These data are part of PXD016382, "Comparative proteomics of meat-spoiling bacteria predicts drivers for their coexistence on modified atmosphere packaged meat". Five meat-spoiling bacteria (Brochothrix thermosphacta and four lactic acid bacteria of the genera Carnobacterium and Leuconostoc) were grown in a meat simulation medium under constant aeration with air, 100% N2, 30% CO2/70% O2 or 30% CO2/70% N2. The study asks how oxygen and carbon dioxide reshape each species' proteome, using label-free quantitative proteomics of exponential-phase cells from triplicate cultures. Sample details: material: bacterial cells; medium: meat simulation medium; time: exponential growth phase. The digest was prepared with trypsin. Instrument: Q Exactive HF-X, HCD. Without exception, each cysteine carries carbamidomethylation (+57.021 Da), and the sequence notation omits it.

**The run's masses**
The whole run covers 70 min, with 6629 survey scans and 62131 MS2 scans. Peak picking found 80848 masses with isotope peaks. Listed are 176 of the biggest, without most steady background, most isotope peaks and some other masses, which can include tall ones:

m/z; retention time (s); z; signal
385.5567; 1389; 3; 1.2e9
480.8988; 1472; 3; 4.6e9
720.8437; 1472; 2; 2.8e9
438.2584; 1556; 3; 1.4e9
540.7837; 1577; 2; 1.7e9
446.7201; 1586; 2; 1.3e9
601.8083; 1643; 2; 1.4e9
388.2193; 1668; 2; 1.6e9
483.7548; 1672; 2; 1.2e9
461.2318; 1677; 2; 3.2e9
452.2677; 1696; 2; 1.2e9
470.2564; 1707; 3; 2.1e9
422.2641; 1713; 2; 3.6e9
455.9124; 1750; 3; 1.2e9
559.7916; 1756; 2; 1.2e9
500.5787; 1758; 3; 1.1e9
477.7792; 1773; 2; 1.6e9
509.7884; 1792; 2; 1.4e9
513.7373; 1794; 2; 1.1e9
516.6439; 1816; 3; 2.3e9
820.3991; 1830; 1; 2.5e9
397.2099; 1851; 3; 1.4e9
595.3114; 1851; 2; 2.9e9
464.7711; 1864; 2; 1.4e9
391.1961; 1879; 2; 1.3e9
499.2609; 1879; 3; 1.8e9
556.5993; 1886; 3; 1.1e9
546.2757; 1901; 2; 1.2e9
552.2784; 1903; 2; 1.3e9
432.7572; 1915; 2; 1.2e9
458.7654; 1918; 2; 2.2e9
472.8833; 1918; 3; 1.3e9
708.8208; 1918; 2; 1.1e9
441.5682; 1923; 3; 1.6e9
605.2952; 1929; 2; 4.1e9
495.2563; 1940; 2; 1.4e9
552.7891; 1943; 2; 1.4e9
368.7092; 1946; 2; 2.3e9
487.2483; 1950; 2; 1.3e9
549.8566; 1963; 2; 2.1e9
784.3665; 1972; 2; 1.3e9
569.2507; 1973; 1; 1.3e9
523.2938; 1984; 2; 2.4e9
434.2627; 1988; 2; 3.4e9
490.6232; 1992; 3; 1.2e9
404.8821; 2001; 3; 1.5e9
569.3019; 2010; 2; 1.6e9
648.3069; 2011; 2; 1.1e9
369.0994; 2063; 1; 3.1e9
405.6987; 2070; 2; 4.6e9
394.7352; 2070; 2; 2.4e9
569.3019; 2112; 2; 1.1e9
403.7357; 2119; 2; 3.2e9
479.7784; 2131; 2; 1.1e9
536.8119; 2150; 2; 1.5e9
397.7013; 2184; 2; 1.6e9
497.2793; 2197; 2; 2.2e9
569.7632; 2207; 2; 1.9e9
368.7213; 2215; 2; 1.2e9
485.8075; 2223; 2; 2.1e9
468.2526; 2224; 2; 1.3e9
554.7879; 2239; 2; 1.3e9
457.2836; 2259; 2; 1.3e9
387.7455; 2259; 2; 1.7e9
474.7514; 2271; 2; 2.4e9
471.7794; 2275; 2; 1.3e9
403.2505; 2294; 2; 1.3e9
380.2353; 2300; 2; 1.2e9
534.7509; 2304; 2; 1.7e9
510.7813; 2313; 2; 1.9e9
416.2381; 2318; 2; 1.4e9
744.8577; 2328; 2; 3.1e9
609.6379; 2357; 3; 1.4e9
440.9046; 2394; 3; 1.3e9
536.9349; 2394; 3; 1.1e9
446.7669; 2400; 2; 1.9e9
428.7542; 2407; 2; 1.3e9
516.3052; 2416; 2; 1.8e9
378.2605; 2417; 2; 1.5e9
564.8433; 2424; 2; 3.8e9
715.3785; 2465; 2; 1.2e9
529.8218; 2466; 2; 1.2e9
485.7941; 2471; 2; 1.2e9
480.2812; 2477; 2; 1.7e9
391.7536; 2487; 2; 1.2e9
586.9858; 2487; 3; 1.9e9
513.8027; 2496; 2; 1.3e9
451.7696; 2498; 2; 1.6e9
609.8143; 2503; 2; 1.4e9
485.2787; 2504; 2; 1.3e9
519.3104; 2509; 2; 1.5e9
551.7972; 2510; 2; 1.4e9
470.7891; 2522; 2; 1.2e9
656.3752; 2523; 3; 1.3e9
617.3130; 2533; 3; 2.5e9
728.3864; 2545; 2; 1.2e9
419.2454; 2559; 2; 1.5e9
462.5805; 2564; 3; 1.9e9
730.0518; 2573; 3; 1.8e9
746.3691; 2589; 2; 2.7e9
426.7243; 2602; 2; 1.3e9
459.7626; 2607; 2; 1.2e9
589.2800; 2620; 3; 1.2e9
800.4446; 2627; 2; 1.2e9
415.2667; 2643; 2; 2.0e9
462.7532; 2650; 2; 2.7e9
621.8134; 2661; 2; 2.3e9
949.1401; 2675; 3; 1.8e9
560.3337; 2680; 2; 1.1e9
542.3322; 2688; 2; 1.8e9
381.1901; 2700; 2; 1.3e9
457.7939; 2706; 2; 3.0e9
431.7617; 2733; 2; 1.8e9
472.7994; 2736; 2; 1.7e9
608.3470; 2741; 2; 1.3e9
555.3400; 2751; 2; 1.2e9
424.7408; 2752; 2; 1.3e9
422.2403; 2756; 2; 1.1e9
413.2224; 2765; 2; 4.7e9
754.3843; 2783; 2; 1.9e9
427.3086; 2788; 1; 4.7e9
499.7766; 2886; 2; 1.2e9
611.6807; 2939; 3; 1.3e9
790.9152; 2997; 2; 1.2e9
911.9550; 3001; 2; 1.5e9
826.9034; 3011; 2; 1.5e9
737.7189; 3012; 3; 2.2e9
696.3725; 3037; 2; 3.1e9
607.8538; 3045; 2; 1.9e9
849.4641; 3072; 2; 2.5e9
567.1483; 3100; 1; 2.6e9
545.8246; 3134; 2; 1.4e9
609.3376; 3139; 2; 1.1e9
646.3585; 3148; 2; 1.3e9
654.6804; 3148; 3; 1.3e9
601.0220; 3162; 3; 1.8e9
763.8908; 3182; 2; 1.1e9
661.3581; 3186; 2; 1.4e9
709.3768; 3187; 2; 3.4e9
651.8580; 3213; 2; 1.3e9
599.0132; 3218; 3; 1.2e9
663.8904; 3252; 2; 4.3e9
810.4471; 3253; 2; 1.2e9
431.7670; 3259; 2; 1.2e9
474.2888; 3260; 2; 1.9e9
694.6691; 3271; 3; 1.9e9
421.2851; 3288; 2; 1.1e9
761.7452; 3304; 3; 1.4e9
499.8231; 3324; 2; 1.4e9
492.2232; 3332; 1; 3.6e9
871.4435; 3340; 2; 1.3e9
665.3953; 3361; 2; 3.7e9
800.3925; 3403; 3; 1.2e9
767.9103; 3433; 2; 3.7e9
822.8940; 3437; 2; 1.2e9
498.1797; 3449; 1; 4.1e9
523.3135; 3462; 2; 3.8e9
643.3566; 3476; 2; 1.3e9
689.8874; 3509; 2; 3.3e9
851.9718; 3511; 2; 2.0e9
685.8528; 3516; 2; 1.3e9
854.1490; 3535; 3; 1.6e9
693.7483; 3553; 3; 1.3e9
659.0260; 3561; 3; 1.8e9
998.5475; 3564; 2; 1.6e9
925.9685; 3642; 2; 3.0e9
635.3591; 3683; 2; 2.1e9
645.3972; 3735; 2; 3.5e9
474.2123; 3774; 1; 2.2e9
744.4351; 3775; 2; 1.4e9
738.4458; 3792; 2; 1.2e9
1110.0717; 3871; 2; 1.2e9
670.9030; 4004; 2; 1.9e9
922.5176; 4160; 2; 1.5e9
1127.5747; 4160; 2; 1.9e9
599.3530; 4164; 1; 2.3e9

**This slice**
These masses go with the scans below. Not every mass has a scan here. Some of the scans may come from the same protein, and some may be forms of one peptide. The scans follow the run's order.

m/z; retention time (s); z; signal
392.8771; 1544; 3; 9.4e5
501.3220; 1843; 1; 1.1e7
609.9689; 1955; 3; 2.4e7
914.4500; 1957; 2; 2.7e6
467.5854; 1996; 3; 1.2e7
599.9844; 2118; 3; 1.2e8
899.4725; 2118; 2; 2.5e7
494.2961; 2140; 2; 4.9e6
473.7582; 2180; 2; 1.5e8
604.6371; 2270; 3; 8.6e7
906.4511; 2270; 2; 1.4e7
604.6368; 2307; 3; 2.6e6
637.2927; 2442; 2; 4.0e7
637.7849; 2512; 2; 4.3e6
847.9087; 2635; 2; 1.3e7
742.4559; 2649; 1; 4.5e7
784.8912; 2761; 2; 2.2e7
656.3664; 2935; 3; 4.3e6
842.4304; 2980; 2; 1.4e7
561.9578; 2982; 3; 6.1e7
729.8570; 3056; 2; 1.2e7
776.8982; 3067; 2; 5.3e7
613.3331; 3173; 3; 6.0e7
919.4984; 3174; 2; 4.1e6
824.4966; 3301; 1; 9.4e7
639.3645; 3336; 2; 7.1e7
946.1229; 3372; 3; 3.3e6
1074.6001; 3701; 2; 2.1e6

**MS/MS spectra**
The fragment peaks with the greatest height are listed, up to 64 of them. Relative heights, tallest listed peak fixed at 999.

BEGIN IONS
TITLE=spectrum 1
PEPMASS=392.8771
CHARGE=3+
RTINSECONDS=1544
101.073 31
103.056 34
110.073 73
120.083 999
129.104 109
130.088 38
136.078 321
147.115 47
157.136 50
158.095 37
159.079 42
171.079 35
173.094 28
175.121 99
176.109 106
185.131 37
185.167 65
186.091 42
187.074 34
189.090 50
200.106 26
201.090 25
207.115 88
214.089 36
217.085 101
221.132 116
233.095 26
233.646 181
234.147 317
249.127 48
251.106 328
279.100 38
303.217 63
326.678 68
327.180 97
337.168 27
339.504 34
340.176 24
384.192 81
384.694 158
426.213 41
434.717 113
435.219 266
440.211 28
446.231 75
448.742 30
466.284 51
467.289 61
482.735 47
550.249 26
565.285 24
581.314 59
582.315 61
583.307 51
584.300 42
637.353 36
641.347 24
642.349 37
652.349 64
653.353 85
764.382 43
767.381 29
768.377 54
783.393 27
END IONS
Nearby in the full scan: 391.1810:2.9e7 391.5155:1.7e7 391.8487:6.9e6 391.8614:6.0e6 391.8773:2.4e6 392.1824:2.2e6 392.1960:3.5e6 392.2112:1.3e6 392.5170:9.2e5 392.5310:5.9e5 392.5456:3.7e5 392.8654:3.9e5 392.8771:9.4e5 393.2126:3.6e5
Annotation: 158.095 y1-NH3, 175.121 y1, 185.167 a2, 303.217 y2, 482.735 y8++, 764.382 y6
Candidate: VIAESNEMKR [90%]
Source protein: Sigma 54-interacting transcriptional regulator (RAK27_00905, A0AAW9JXY5)

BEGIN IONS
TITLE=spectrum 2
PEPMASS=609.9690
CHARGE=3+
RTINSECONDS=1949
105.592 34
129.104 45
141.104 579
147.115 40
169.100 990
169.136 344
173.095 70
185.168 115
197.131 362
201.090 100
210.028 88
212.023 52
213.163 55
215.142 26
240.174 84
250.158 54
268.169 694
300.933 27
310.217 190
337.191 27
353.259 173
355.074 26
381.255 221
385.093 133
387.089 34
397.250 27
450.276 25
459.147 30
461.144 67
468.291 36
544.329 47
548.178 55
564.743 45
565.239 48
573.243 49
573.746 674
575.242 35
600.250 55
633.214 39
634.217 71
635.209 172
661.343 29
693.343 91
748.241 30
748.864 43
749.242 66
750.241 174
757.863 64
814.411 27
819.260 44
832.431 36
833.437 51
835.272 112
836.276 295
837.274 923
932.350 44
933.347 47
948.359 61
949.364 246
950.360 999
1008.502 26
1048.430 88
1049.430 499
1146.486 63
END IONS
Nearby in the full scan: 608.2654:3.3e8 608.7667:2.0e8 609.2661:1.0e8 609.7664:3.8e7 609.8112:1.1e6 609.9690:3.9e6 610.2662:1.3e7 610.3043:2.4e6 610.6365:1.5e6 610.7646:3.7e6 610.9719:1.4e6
Annotation: 173.095 a2, 201.090 b2, 544.329 y5, 661.343 y13-CH4SO++, 693.343 y13++, 748.864 y14-H2O++, 757.863 y14++, 814.411 y15++, 1048.430 b10
Candidate: AEIEGEM(+15.99)GQSHVGLQAR [90%]
Source protein: Protein RecA (recA, A0AAW9JZW8)

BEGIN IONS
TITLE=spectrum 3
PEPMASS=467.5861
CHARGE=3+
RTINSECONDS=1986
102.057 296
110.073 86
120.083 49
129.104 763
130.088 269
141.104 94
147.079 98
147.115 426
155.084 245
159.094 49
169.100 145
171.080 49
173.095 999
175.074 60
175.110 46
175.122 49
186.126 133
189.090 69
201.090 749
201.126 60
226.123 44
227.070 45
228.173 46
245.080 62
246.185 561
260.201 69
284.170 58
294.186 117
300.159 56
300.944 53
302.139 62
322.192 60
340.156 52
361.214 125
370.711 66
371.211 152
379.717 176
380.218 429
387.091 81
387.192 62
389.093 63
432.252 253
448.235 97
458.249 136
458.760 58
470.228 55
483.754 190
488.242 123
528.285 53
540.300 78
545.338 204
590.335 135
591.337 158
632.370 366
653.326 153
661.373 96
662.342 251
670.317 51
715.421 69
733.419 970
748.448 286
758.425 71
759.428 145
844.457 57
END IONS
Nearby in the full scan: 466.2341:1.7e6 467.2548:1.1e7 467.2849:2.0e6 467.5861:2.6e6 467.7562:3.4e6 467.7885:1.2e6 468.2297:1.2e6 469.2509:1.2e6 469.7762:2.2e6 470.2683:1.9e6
Annotation: 110.073 immonium H, 130.088 y1-NH3, 147.115 y1, 175.110 a2, 528.285 y5-H2O
Candidate: TTM(+15.99)ALHAIAEAQK [60%]
Source protein: Protein RecA (recA, A0AAW9JZW8), if the peptide is right

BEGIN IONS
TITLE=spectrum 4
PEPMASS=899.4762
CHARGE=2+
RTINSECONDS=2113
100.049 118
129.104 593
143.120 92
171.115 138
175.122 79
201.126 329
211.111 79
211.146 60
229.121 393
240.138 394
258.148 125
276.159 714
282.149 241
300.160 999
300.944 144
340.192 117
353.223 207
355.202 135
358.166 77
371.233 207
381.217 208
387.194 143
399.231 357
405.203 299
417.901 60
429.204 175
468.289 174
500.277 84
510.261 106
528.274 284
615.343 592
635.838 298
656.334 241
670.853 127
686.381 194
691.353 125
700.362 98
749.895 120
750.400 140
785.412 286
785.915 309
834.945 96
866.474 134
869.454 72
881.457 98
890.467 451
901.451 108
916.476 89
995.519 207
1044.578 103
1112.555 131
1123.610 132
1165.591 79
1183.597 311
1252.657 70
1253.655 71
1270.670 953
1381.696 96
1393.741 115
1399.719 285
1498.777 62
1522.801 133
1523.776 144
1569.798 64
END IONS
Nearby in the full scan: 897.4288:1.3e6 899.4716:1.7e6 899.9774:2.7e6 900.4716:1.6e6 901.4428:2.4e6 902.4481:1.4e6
Annotation: 143.120 internal VA-CO, 171.115 internal VA, 201.126 a2, 211.111 b2-H2O, 211.146 internal PI, 229.121 b2, 258.148 y2-H2O, 276.159 y2, 282.149 b3-H2O, 300.160 b3, 340.192 internal PIE, 355.202 internal PEK, 371.233 a4, 381.217 b4-H2O, 387.194 y3-H2O, 399.231 b4, 405.203 y3, 468.289 internal PIEK, 500.277 y4-H2O, 510.261 b5-H2O, 528.274 b5, 615.343 y5, 635.838 y11++, 656.334 internal PEKTEA, 686.381 y6, 691.353 y12-H2O++, 700.362 y12++, 749.895 y13++, 750.400 y13++ isotope, 785.412 y14++, 785.915 y14++ isotope, 834.945 y15++, 890.467 precursor-H2O++, 916.476 y8, 1044.578 y9, 1112.555 b10, 1165.591 b11-H2O, 1183.597 b11, 1252.657 y11-H2O, 1253.655 y11-H2O isotope, 1270.670 y11, 1381.696 y12-H2O, 1393.741 b13, 1399.719 y12, 1498.777 y13
Candidate: EVAVEPEKTEAPIEKE [99%]
Source protein: Protein RecA (recA, A0AAW9JZW8)

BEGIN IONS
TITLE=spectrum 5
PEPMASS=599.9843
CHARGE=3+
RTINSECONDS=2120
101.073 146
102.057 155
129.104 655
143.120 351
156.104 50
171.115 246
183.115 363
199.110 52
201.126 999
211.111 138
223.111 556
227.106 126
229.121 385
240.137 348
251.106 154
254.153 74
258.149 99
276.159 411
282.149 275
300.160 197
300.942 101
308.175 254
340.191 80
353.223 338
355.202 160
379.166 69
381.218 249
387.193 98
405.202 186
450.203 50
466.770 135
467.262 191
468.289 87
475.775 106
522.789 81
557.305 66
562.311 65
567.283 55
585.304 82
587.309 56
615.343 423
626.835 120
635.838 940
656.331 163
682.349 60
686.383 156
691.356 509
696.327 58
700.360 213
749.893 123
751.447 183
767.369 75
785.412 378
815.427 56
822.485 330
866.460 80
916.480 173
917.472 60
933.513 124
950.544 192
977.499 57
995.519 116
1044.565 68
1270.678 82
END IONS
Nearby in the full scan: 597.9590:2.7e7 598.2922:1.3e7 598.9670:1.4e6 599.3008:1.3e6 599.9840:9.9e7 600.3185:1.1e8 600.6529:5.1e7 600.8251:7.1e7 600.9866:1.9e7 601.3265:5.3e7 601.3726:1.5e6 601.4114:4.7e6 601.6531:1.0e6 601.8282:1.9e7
The same neutral mass as scan 4, in a different charge state and at about the same time. Recurring here: that scan's y6, y8, y9, y11, y11++, y12++, y13++ and y14++.
Annotation: 102.057 a1, 143.120 internal VA-CO, 171.115 internal VA, 199.110 internal EP-CO, 201.126 a2, 211.111 b2-H2O, 227.106 internal EP, 229.121 b2, 258.149 y2-H2O, 276.159 y2, 282.149 b3-H2O, 300.160 b3, 308.175 y5++, 340.191 internal PIE, 355.202 internal PEK, 381.218 b4-H2O, 387.193 y3-H2O, 405.202 y3, 468.289 internal PIEK, 522.789 y9++, 587.309 y10++, 615.343 y5, 626.835 y11-H2O++, 635.838 y11++, 656.331 internal PEKTEA, 686.383 y6, 691.356 y12-H2O++, 700.360 y12++, 749.893 y13++, 785.412 y14++, 815.427 y7, 916.480 y8, 1044.565 y9, 1270.678 y11
Candidate: EVAVEPEKTEAPIEKE [99%]
Source protein: Protein RecA (recA, A0AAW9JZW8)

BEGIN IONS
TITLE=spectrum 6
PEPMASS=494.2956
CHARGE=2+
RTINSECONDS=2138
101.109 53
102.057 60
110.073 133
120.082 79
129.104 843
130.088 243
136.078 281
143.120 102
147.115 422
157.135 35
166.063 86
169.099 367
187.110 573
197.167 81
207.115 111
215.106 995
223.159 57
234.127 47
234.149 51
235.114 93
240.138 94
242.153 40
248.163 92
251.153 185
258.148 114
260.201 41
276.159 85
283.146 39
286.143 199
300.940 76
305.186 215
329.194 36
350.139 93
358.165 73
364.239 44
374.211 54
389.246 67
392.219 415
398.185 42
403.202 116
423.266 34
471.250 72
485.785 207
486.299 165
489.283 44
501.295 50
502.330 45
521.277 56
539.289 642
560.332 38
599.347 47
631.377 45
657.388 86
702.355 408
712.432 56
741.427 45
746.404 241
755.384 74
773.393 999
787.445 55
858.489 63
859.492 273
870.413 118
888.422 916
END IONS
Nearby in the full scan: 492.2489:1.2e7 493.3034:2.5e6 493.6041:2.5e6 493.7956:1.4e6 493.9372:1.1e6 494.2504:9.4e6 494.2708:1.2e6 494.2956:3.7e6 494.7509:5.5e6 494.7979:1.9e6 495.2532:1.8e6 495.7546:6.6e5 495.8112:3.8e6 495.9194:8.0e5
Annotation: 101.109 a1, 102.057 immonium E, 129.104 y1-H2O, 130.088 y1-NH3, 147.115 y1, 260.201 y2, 389.246 y3, 485.785 precursor-NH3++, 502.330 y4, 599.347 b5, 631.377 y5, 746.404 y6, 859.492 y7
Candidate: KIN(+0.98)ELELK [55%] or EVKELLEK [30%]
More than one sequence is compatible with the scan.
Source protein: Sigma 54-interacting transcriptional regulator (RAK27_00905, A0AAW9JXY5), if the peptide is right

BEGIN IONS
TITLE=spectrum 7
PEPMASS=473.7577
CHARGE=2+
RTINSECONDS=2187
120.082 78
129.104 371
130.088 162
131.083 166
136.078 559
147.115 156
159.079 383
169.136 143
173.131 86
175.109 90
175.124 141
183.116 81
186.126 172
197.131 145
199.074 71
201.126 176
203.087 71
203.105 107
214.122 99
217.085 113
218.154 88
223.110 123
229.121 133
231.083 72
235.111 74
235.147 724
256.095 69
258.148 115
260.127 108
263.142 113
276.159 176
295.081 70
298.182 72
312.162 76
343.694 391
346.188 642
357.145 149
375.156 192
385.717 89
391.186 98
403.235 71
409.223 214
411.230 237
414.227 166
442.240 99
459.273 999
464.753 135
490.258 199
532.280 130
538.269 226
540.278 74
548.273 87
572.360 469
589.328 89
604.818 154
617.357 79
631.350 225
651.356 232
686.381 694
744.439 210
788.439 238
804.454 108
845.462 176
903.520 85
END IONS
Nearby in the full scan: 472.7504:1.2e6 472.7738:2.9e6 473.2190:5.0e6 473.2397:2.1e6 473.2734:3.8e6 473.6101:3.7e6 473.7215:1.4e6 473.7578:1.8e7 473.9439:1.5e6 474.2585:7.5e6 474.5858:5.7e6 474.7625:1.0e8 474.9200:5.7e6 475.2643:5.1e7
Annotation: 131.083 a2, 159.079 b2, 260.127 b3, 346.188 y3, 357.145 b4-H2O, 375.156 b4, 385.717 y7-H2O++, 414.227 y8-H2O++, 459.273 y4, 464.753 precursor-H2O++, 572.360 y5, 788.439 y7, 845.462 y8
Candidate: TGTDILGNR [99%]
Source protein: Protein RecA (recA, A0AAW9JZW8)

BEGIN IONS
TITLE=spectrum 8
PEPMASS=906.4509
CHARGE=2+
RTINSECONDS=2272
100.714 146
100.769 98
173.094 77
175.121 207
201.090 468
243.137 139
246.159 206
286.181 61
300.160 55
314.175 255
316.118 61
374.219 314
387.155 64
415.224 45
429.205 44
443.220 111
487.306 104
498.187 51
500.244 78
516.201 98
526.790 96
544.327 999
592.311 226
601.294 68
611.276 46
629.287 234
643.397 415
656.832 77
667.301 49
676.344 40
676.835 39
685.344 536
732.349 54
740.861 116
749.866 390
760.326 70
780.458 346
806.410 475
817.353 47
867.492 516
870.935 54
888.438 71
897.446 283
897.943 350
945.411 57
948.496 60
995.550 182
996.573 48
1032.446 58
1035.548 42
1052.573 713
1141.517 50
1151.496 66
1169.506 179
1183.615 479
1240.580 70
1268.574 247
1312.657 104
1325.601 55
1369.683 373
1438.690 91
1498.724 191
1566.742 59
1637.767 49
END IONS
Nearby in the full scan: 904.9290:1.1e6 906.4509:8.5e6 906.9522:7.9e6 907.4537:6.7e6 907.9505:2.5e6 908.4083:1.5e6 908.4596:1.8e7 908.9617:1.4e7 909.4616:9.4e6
Compared with scan 2, this peptide measures about 16.00 Da lighter. Shared peaks include scan 2's b2 and y5. Shifted by that mass, divided by the ion's charge: that scan's b10 to 1032.446, y13++ to 685.344, y14++ to 749.866, y15++ to 806.410.
Annotation: 173.094 a2, 175.121 y1, 201.090 b2, 243.137 internal EI, 246.159 y2, 286.181 a3, 300.160 internal IEG, 314.175 b3, 316.118 internal EGE, 374.219 y3, 415.224 a4, 429.205 internal EIEG, 443.220 b4, 487.306 y4, 500.244 b5, 526.790 y10++, 544.327 y5, 592.311 y11++, 601.294 a6, 611.276 b6-H2O, 629.287 b6, 643.397 y6, 656.832 y12++, 676.344 y13-H2O++, 676.835 y13-NH3++, 685.344 y13++, 740.861 y14-H2O++, 749.866 y14++, 760.326 b7, 780.458 y7, 806.410 y15++, 817.353 b8, 867.492 y8, 870.935 y16++, 897.446 precursor-H2O++, 897.943 precursor-NH3++, 945.411 b9, 995.550 y9, 1032.446 b10, 1035.548 y10-NH3, 1052.573 y10, 1151.496 b11-H2O, 1169.506 b11, 1183.615 y11, 1240.580 a12, 1268.574 b12, 1312.657 y12, 1325.601 b13, 1369.683 y13, 1438.690 b14, 1498.724 y14, 1566.742 b15, 1637.767 b16
Candidate: AEIEGEMGQSHVGLQAR [99%]
Source protein: Protein RecA (recA, A0AAW9JZW8)

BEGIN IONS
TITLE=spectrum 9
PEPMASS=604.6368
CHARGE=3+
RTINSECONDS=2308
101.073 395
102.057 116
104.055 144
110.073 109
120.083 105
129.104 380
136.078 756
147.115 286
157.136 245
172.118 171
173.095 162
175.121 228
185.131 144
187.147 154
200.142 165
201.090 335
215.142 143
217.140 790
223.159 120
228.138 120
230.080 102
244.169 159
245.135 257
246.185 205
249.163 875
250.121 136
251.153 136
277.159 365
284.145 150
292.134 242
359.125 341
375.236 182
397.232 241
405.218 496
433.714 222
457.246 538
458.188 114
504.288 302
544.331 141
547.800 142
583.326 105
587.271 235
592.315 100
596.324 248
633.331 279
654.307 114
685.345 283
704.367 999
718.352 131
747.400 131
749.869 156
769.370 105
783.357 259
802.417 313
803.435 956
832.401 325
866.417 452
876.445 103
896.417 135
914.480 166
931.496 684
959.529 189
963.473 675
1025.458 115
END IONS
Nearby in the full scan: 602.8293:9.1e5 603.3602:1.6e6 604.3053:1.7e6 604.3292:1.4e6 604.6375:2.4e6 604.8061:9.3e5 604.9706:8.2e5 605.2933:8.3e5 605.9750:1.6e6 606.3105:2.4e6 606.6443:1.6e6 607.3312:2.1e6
The same neutral mass as scan 8, in a different charge state. Recurring here: scan 8's b2, y1, y5, y11++, y13++ and y14++.
Annotation: 101.073 immonium Q, 102.057 immonium E, 104.055 immonium M, 110.073 immonium H, 173.095 a2, 175.121 y1, 201.090 b2, 544.331 y5, 592.315 y11++, 685.345 y13++, 749.869 y14++
Candidate: AEIEGEMGQSHVGLQAR [90%]
Source protein: Protein RecA (recA, A0AAW9JZW8)
Further peaks fit a co-eluting peptide: LYQVAEETVR [z=2] - 277.159 b2, 405.218 b3, 504.288 b4, 633.331 y5, 704.367 b6, 803.435 y7, 931.496 y8

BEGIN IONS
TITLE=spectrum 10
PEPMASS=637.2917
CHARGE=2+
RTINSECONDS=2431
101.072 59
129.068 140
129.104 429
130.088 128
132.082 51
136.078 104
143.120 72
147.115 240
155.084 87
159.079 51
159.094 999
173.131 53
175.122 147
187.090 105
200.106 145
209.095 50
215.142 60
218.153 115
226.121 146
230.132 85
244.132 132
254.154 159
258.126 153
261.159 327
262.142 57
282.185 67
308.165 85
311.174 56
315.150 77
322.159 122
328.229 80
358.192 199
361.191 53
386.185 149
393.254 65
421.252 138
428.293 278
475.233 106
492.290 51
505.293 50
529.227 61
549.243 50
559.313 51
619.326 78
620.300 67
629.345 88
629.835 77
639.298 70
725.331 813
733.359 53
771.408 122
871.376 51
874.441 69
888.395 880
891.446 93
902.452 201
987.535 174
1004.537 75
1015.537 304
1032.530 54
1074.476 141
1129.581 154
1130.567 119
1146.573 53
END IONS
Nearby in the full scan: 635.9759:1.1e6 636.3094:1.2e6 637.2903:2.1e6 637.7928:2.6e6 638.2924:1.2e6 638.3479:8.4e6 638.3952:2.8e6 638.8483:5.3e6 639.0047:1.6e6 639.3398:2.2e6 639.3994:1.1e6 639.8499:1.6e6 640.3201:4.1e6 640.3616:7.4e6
Annotation: 101.072 a2, 129.068 b2, 136.078 immonium Y, 159.094 immonium W, 175.122 y1, 200.106 b3, 315.150 internal GAW, 358.192 a4, 361.191 y3, 386.185 b4, 475.233 y4, 529.227 y8-NH3++, 725.331 y6, 871.376 y7-NH3, 888.395 y7, 1074.476 y8
Candidate: AGAWYSYNGER [99%]
Source protein: Protein RecA (recA, A0AAW9JZW8)

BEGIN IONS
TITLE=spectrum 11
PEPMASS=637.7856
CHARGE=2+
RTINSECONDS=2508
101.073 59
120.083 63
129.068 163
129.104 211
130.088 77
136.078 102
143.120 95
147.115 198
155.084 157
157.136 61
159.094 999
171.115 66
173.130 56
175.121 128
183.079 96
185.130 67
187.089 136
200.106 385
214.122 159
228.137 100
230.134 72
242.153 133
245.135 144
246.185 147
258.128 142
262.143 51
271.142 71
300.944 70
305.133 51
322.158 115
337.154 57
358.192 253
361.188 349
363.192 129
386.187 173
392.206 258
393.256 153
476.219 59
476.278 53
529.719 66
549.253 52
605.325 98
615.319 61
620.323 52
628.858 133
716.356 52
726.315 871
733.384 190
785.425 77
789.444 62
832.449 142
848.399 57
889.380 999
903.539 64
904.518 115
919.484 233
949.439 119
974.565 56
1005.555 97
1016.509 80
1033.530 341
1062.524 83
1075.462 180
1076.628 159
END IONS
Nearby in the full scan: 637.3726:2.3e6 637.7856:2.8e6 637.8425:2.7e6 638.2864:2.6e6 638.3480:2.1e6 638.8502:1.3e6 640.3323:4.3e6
Compared with scan 10, this peptide measures about 0.99 Da heavier. Shared peaks include that scan's b2, b3, b4, y1 and y3. Moved by the same mass: scan 10's y4 to 476.219, y6 to 726.315, y7 to 889.380, y8 to 1075.462.
Annotation: 101.073 a2, 129.068 b2, 136.078 immonium Y, 159.094 immonium W, 175.121 y1, 200.106 b3, 230.134 internal AW-CO, 258.128 internal AW, 358.192 a4, 361.188 y3, 386.187 b4, 476.219 y4, 529.719 y8-NH3++, 549.253 b5, 726.315 y6, 889.380 y7, 1075.462 y8
Candidate: AGAWYSYN(+0.98)GER [99%]
Source protein: Protein RecA (recA, A0AAW9JZW8)

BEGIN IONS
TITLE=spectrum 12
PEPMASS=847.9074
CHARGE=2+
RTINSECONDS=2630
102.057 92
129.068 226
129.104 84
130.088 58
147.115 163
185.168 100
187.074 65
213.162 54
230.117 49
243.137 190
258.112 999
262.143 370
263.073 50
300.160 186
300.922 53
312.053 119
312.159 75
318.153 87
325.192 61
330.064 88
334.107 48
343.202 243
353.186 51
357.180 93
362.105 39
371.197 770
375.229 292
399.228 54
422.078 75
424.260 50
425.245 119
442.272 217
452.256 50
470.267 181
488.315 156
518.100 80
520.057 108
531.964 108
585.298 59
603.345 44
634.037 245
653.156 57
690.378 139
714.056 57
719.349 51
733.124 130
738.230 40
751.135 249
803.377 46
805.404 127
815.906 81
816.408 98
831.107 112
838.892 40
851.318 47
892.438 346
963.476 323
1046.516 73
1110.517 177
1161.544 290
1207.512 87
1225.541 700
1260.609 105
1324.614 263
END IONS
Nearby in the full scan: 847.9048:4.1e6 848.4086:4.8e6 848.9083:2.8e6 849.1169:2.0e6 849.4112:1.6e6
Annotation: 102.057 immonium E, 129.068 b2, 129.104 y1-H2O, 130.088 y1-NH3, 147.115 y1, 185.168 internal LV-CO, 187.074 internal GE, 213.162 internal LV, 230.117 a3, 243.137 internal EL, 258.112 b3, 262.143 y2, 263.073 internal DM(+15.99), 300.160 internal GEL, 343.202 a4, 353.186 b4-H2O, 371.197 b4, 375.229 y3, 399.228 internal GELV, 442.272 a5, 452.256 b5-H2O, 470.267 b5, 488.315 y4, 585.298 b6, 603.345 y5, 690.378 y6, 719.349 y13++, 803.377 y15-H2O++, 805.404 y7, 815.906 precursor-CH4SO++, 816.408 precursor-CH4SO++ isotope, 838.892 precursor-H2O++, 892.438 y8, 963.476 y9, 1046.516 y10-CH4SO, 1110.517 y10, 1161.544 y11-CH4SO, 1225.541 y11, 1260.609 y12-CH4SO, 1324.614 y12
Candidate: AGELVDM(+15.99)ASDSDIIDK [99%]
Source protein: Protein RecA (recA, A0AAW9JZW8)

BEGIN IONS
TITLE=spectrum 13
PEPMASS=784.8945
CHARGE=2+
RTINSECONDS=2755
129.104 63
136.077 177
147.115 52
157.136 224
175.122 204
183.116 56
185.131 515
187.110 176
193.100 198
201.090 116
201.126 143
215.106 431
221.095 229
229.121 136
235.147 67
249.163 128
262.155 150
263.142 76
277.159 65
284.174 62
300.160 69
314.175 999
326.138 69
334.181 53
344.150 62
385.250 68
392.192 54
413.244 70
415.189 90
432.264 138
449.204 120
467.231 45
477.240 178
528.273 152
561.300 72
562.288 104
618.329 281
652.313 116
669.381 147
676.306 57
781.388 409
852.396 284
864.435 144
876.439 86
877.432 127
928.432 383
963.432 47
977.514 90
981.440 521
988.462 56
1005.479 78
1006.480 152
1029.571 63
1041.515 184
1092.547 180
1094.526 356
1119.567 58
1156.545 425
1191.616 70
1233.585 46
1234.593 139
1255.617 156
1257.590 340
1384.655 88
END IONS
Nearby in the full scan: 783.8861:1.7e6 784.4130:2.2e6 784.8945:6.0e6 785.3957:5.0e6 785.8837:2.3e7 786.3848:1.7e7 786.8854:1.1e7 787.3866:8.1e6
Annotation: 136.077 immonium Y, 157.136 a2, 175.122 y1, 183.116 internal IS-H2O, 185.131 b2, 193.100 internal YG-CO, 201.090 internal AE, 201.126 internal IS, 221.095 internal YG, 229.121 internal EV, 262.155 y2, 300.160 internal AEV, 314.175 b3, 326.138 internal EVD-H2O, 344.150 internal EVD, 385.250 a4, 413.244 b4, 415.189 internal AEVD, 432.264 y4, 528.273 b5, 561.300 y5, 618.329 y6, 781.388 y7, 864.435 y8-CH4SO, 928.432 y8, 977.514 y9-CH4SO, 1041.515 y9, 1092.547 y10-CH4SO, 1156.545 y10, 1191.616 y11-CH4SO, 1255.617 y11, 1384.655 y12
Candidate: IAEVDIM(+15.99)YGEGISR [99%]
Source protein: Protein RecA (recA, A0AAW9JZW8)
Further peaks fit a co-eluting peptide: DVVYIEAENAYER [z=2] - 215.106 b2, 467.231 y3, 477.240 b4, 652.313 y5, 852.396 y7, 981.440 y8, 1094.526 y9, 1257.590 y10

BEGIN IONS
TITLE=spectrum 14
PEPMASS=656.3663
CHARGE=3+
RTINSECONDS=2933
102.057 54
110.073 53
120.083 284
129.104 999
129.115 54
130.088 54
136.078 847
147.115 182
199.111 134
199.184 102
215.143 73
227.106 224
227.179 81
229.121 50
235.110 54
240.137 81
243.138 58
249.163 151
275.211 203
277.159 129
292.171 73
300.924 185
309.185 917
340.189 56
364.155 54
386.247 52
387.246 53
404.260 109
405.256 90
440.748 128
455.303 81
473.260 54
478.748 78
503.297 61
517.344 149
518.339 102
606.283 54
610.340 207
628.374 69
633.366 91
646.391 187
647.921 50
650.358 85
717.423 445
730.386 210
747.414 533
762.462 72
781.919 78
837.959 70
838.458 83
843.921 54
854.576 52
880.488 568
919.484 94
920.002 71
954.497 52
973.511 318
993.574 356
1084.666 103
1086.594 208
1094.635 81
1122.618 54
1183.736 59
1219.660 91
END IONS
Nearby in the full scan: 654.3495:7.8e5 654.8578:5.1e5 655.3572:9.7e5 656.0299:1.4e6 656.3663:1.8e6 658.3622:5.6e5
Annotation: 102.057 immonium E, 129.104 y1-H2O, 130.088 y1-NH3, 136.078 immonium Y, 147.115 y1, 199.111 internal PE-CO, 199.184 internal LL-CO, 215.143 internal EL-CO, 227.106 internal PE, 227.179 internal LL, 229.121 internal LD, 235.110 internal YA, 243.138 internal EL, 249.163 internal YL-CO, 275.211 y2, 277.159 internal YL, 292.171 b2, 340.189 internal PEL, 364.155 internal YAE, 386.247 y3-H2O, 387.246 b3-H2O, 404.260 y3, 405.256 b3, 440.748 y7++, 478.748 b8-NH3++, 517.344 y4, 518.339 b4, 610.340 y10++, 628.374 y5-H2O, 633.366 b5, 646.391 y5, 650.358 precursor-NH3+++, 717.423 y6, 730.386 b6-NH3, 747.414 b6, 781.919 b13++, 837.959 y14++, 838.458 y14++ isotope, 880.488 y7, 973.511 b8, 993.574 y8, 1086.594 b9, 1122.618 y9, 1219.660 y10
Candidate: KYLLDNPELYAEIEKK at M+1 [99%]
Source protein: Protein RecA (recA, A0AAW9JZW8)

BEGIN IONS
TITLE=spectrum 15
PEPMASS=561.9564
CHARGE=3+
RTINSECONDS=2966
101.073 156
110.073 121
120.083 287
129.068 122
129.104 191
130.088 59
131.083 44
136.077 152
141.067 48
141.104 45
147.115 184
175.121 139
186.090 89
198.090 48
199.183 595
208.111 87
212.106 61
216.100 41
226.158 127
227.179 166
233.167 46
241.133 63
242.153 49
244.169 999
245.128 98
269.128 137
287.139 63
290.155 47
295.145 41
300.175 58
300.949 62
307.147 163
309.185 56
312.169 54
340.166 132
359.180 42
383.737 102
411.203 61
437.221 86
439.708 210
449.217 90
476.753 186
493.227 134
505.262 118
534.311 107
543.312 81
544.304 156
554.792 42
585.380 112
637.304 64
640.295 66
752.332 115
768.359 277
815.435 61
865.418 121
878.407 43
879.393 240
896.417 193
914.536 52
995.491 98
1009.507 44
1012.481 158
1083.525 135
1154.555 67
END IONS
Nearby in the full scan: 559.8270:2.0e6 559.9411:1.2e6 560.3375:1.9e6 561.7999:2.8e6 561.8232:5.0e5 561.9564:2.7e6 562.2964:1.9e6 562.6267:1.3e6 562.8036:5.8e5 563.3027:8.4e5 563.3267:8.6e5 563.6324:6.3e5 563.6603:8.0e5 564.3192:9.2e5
Annotation: 101.073 a2, 110.073 immonium H, 120.083 immonium F, 129.068 b2, 129.104 y1-H2O, 130.088 y1-NH3, 147.115 y1, 186.090 b3, 198.090 internal GGT-H2O, 216.100 internal GGT, 226.158 y2-H2O, 244.169 y2, 269.128 b4-H2O, 287.139 b4, 290.155 internal AAF, 340.166 b5-H2O, 411.203 b6-H2O, 437.221 internal HALD, 554.792 y10++, 995.491 y9
Candidate: AGGTAAFIDAEHALDPK [99%]
Source protein: Protein RecA (recA, A0AAW9JZW8)

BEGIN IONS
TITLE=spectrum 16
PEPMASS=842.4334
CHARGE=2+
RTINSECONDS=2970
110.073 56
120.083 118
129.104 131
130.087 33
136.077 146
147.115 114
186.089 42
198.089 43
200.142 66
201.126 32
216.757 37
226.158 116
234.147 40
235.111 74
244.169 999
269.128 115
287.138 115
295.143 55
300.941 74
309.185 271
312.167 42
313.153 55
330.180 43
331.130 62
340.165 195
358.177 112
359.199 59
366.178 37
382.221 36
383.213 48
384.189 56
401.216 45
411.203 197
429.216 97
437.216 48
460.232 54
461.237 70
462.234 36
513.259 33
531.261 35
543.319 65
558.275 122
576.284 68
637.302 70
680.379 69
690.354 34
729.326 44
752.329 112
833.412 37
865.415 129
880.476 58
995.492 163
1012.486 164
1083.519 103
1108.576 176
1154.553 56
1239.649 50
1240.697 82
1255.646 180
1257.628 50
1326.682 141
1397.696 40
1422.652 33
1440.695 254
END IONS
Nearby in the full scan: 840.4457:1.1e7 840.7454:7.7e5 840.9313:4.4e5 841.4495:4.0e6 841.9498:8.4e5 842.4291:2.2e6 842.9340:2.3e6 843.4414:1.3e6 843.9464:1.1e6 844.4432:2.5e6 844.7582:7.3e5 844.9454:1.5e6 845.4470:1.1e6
The same neutral mass as scan 15, at another charge and at about the same time. The peaks in common include scan 15's b3, b4, y1, y2 and y9.
Annotation: 110.073 immonium H, 120.083 immonium F, 129.104 y1-H2O, 130.087 y1-NH3, 147.115 y1, 186.089 b3, 226.158 y2-H2O, 244.169 y2, 269.128 b4-H2O, 287.138 b4, 330.180 a5, 340.165 b5-H2O, 358.177 b5, 359.199 y3, 401.216 a6, 411.203 b6-H2O, 429.216 b6, 543.319 y5, 558.275 b7-H2O, 576.284 b7, 680.379 y6, 690.354 y13-H2O++, 995.492 y9, 1108.576 y10, 1255.646 y11, 1326.682 y12, 1440.695 b15
Candidate: AGGTAAFIDAEHALDPK [99%]
Source protein: Protein RecA (recA, A0AAW9JZW8)

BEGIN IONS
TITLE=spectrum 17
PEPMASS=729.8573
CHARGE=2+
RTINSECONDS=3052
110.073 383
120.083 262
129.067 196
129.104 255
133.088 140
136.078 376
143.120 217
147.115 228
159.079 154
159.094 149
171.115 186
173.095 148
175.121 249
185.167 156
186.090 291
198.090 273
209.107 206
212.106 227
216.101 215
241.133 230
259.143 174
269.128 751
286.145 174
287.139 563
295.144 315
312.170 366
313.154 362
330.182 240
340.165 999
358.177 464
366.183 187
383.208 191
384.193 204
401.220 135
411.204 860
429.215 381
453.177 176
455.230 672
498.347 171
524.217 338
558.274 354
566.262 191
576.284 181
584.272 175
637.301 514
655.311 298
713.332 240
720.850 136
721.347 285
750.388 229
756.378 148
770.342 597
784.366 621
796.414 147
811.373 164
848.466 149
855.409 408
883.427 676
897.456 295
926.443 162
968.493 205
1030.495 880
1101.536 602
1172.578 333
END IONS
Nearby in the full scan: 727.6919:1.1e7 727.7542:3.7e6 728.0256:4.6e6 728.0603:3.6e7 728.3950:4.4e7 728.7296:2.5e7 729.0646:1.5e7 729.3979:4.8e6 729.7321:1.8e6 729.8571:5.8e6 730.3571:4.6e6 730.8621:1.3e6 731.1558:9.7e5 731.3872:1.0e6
Relative to scan 15, the neutral mass is about 225.15 Da lighter. Shared peaks include scan 15's b2, b3 and b4. Shifted by that mass: that scan's y9 to 770.342 (y7 here).
Annotation: 110.073 immonium H, 120.083 immonium F, 129.067 b2, 159.079 internal GT, 173.095 internal TA, 186.090 b3, 198.090 internal GGT-H2O, 209.107 internal HA, 216.101 internal GGT, 259.143 a4, 269.128 b4-H2O, 287.139 b4, 330.182 a5, 340.165 b5-H2O, 358.177 b5, 401.220 a6, 411.204 b6-H2O, 429.215 b6, 453.177 internal DAEH, 455.230 y4, 558.274 b7-H2O, 566.262 y5-H2O, 576.284 b7, 584.272 y5, 637.301 y6-H2O, 655.311 y6, 720.850 precursor-H2O++, 721.347 precursor-NH3++, 770.342 y7, 883.427 y8, 1030.495 y9, 1101.536 y10, 1172.578 y11
Candidate: AGGTAAFIDAEHALD [98%]
Source protein: Protein RecA (recA, A0AAW9JZW8)

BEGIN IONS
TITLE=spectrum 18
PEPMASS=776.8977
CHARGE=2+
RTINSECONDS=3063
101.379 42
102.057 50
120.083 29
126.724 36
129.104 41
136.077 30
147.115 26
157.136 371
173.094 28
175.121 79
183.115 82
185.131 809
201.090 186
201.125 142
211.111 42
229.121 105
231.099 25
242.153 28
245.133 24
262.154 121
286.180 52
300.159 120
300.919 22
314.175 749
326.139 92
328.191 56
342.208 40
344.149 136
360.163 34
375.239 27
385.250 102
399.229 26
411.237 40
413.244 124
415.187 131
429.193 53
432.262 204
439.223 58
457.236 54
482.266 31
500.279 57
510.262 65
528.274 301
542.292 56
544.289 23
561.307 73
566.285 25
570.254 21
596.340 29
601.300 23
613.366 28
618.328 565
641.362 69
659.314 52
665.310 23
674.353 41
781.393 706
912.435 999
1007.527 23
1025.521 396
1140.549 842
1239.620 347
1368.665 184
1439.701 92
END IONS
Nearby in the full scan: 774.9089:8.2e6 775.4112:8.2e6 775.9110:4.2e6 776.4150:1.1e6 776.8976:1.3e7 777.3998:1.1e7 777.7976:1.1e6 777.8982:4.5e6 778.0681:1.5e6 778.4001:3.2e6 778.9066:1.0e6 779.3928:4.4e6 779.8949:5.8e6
Compared with scan 13, this peptide measures about 15.99 Da lighter. Shared peaks include scan 13's b4, b5, y1, y2, y4, y5, y6 and y7. Shifted by that mass: that scan's y8 to 912.435, y9 to 1025.521, y10 to 1140.549, y11 to 1239.620, y12 to 1368.665.
Annotation: 102.057 immonium E, 136.077 immonium Y, 157.136 a2, 173.094 internal AE-CO, 175.121 y1, 183.115 internal IS-H2O, 185.131 b2, 201.090 internal AE, 201.125 internal IS, 211.111 internal EV-H2O, 229.121 internal EV, 245.133 internal IM, 262.154 y2, 286.180 a3, 300.159 internal AEV, 314.175 b3, 326.139 internal EVD-H2O, 328.191 internal VDI, 344.149 internal EVD, 360.163 internal DIM, 375.239 y3, 385.250 a4, 413.244 b4, 415.187 internal AEVD, 432.262 y4, 457.236 internal EVDI, 500.279 a5, 510.262 b5-H2O, 528.274 b5, 561.307 y5, 601.300 y6-NH3, 613.366 a6, 618.328 y6, 641.362 b6, 781.393 y7, 912.435 y8, 1025.521 y9, 1140.549 y10, 1239.620 y11, 1368.665 y12, 1439.701 y13
Candidate: IAEVDIMYGEGISR [99%]
Source protein: Protein RecA (recA, A0AAW9JZW8)

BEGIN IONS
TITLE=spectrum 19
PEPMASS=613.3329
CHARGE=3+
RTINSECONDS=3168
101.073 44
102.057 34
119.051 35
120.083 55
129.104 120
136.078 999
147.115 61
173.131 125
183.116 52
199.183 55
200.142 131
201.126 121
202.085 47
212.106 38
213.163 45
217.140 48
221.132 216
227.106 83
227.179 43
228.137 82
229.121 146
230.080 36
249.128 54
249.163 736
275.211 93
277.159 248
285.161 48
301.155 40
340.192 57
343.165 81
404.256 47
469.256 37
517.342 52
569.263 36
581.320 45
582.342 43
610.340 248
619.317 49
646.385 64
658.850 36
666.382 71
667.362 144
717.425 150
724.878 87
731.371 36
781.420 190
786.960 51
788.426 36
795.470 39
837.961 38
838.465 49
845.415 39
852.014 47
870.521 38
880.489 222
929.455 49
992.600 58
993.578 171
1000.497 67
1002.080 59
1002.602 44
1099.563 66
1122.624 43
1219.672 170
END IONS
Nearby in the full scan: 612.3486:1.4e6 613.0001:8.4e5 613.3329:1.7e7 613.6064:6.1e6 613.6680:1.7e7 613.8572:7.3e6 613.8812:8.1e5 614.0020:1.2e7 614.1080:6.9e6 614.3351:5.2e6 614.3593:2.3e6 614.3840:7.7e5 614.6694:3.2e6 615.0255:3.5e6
Annotation: 102.057 immonium E, 129.104 y1-H2O, 136.078 immonium Y, 147.115 y1, 199.183 internal LL-CO, 201.126 internal LD-CO, 202.085 internal DN-CO, 212.106 internal NP, 227.106 internal PE, 227.179 internal LL, 229.121 internal LD, 230.080 internal DN, 249.163 a2, 275.211 y2, 277.159 b2, 340.192 internal PEL, 343.165 internal LDN, 404.256 y3, 517.342 y4, 610.340 y10++, 619.317 b5, 646.385 y5, 658.850 y11-NH3++, 667.362 y11++, 717.425 y6, 724.878 y12++, 781.420 y13++, 837.961 y14++, 838.465 y14++ isotope, 845.415 b7, 880.489 y7, 993.578 y8, 1122.624 y9, 1219.672 y10
Candidate: YLLDNPELYAEIEKK [99%]
Source protein: Protein RecA (recA, A0AAW9JZW8)
Further peaks fit a co-eluting peptide: NLGIQTIVAATESGHTAR [z=3] - 228.137 b2, 285.161 b3, 929.455 y9, 1000.497 y10, 1099.563 y11

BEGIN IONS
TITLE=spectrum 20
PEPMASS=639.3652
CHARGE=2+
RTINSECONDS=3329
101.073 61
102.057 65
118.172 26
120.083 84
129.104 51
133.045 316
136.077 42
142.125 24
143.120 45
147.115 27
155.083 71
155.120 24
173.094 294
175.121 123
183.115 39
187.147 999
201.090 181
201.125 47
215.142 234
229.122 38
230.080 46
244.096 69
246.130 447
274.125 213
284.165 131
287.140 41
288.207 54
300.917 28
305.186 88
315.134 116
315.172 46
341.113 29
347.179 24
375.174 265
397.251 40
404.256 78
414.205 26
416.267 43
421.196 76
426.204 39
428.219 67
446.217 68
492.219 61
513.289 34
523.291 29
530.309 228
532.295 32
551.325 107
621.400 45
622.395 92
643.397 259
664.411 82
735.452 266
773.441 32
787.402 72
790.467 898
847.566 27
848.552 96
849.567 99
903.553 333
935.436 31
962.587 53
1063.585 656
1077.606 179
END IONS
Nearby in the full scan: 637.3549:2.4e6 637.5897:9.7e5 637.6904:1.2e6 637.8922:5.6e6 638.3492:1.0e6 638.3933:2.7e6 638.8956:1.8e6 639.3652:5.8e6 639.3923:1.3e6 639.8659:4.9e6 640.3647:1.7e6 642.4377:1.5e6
Annotation: 101.073 immonium Q, 120.083 immonium F, 133.045 immonium C(cam), 175.121 y1, 187.147 a2, 215.142 b2, 246.130 internal IC-CO, 274.125 internal IC, 288.207 y2, 347.179 a3, 375.174 b3, 416.267 y3, 421.196 internal CIF, 513.289 y4-NH3, 530.309 y4, 532.295 y8++, 643.397 y5, 773.441 y6-NH3, 790.467 y6, 903.553 y7, 1063.585 y8
Candidate: TICIFINQIR [99%]
Source protein: Protein RecA (recA, A0AAW9JZW8)

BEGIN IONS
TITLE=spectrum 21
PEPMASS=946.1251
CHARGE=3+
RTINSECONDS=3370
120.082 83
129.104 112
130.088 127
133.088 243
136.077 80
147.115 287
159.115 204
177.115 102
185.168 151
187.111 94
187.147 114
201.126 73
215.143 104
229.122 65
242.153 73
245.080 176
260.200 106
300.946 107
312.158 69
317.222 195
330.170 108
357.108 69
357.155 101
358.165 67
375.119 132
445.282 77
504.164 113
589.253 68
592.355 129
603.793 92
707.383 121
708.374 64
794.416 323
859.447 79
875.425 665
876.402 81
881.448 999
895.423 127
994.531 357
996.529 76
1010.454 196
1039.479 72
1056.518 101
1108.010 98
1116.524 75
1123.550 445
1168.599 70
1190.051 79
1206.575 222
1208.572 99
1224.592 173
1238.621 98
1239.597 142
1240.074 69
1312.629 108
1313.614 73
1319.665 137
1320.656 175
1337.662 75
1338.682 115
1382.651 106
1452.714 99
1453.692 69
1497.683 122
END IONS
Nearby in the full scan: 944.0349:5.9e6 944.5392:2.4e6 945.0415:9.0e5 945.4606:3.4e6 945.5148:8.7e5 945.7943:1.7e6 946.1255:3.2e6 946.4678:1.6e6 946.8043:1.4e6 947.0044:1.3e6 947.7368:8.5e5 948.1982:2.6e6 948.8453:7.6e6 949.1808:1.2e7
Annotation: -
Candidate: unassigned

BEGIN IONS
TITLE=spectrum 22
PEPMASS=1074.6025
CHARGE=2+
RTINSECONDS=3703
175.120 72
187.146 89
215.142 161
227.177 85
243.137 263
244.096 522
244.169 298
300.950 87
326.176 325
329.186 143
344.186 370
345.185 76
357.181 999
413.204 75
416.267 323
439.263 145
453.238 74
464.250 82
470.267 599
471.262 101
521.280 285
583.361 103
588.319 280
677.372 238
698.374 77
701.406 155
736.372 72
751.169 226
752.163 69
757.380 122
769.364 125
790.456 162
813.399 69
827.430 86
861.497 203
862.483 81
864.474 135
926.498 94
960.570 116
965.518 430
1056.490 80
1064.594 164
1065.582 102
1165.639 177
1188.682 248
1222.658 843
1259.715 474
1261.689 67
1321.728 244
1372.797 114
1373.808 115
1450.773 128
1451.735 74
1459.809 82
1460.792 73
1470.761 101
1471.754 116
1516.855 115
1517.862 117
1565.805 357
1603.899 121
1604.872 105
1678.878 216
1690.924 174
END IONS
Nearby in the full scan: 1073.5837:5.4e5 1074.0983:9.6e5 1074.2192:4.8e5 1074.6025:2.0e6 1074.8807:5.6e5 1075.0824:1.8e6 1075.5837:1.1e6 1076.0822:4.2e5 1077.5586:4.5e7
Annotation: 215.142 a2, 243.137 b2, 244.169 y2, 326.176 b3-H2O, 329.186 internal GSIA, 344.186 b3, 439.263 b4-H2O, 521.280 y5, 677.372 y7, 757.380 b8-H2O, 790.456 y8, 861.497 y9, 960.570 y10, 1065.582 precursor-NH3++, 1188.682 y12, 1259.715 y13, 1372.797 y14, 1373.808 y14 isotope, 1516.855 y16, 1517.862 y16 isotope, 1603.899 y17, 1690.924 y18
Candidate: IETISSGSIALDVALGVGGYPK at M+1 [99%]
Source protein: Protein RecA (recA, A0AAW9JZW8)

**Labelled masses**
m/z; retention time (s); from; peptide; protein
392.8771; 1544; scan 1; VIAESNEMKR; Sigma 54-interacting transcriptional regulator (A0AAW9JXY5)
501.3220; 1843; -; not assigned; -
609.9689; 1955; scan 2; AEIEGEM(+15.99)GQSHVGLQAR; recA
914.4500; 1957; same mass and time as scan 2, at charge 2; AEIEGEM(+15.99)GQSHVGLQAR; recA
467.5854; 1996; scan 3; TTM(+15.99)ALHAIAEAQK (uncertain); recA, if the peptide is right
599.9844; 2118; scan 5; EVAVEPEKTEAPIEKE; recA
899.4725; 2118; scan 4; EVAVEPEKTEAPIEKE; recA
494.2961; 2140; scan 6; KIN(+0.98)ELELK (uncertain); Sigma 54-interacting transcriptional regulator (A0AAW9JXY5), if the peptide is right
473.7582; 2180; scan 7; TGTDILGNR; recA
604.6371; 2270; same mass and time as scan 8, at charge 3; AEIEGEMGQSHVGLQAR; recA
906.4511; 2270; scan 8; AEIEGEMGQSHVGLQAR; recA
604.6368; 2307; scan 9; AEIEGEMGQSHVGLQAR; recA
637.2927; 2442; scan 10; AGAWYSYNGER; recA
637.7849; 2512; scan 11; AGAWYSYN(+0.98)GER; recA
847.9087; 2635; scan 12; AGELVDM(+15.99)ASDSDIIDK; recA
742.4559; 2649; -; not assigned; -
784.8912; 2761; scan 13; IAEVDIM(+15.99)YGEGISR; recA
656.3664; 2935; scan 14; KYLLDNPELYAEIEKK at M+1; recA
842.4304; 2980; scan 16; AGGTAAFIDAEHALDPK; recA
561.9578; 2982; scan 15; AGGTAAFIDAEHALDPK; recA
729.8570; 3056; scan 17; AGGTAAFIDAEHALD; recA
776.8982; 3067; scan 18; IAEVDIMYGEGISR; recA
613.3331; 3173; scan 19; YLLDNPELYAEIEKK; recA
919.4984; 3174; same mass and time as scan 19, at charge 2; YLLDNPELYAEIEKK; recA
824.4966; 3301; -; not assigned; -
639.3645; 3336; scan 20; TICIFINQIR; recA
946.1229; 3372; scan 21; not assigned; -
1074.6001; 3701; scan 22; IETISSGSIALDVALGVGGYPK at M+1; recA

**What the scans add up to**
- Scans 2, 4, 5, 7, 8, 9, 10, 11, 12, 13, 14, 15, 16, 17, 18, 19, 20 and 22: 12 peptides of Protein RecA (recA, A0AAW9JZW8). These scans cover residues 36-57, 85-101, 152-168, 186-195, 232-240, 256-296, 306-321 and 330-345 of its 345 residues. Scan 3 may belong here too.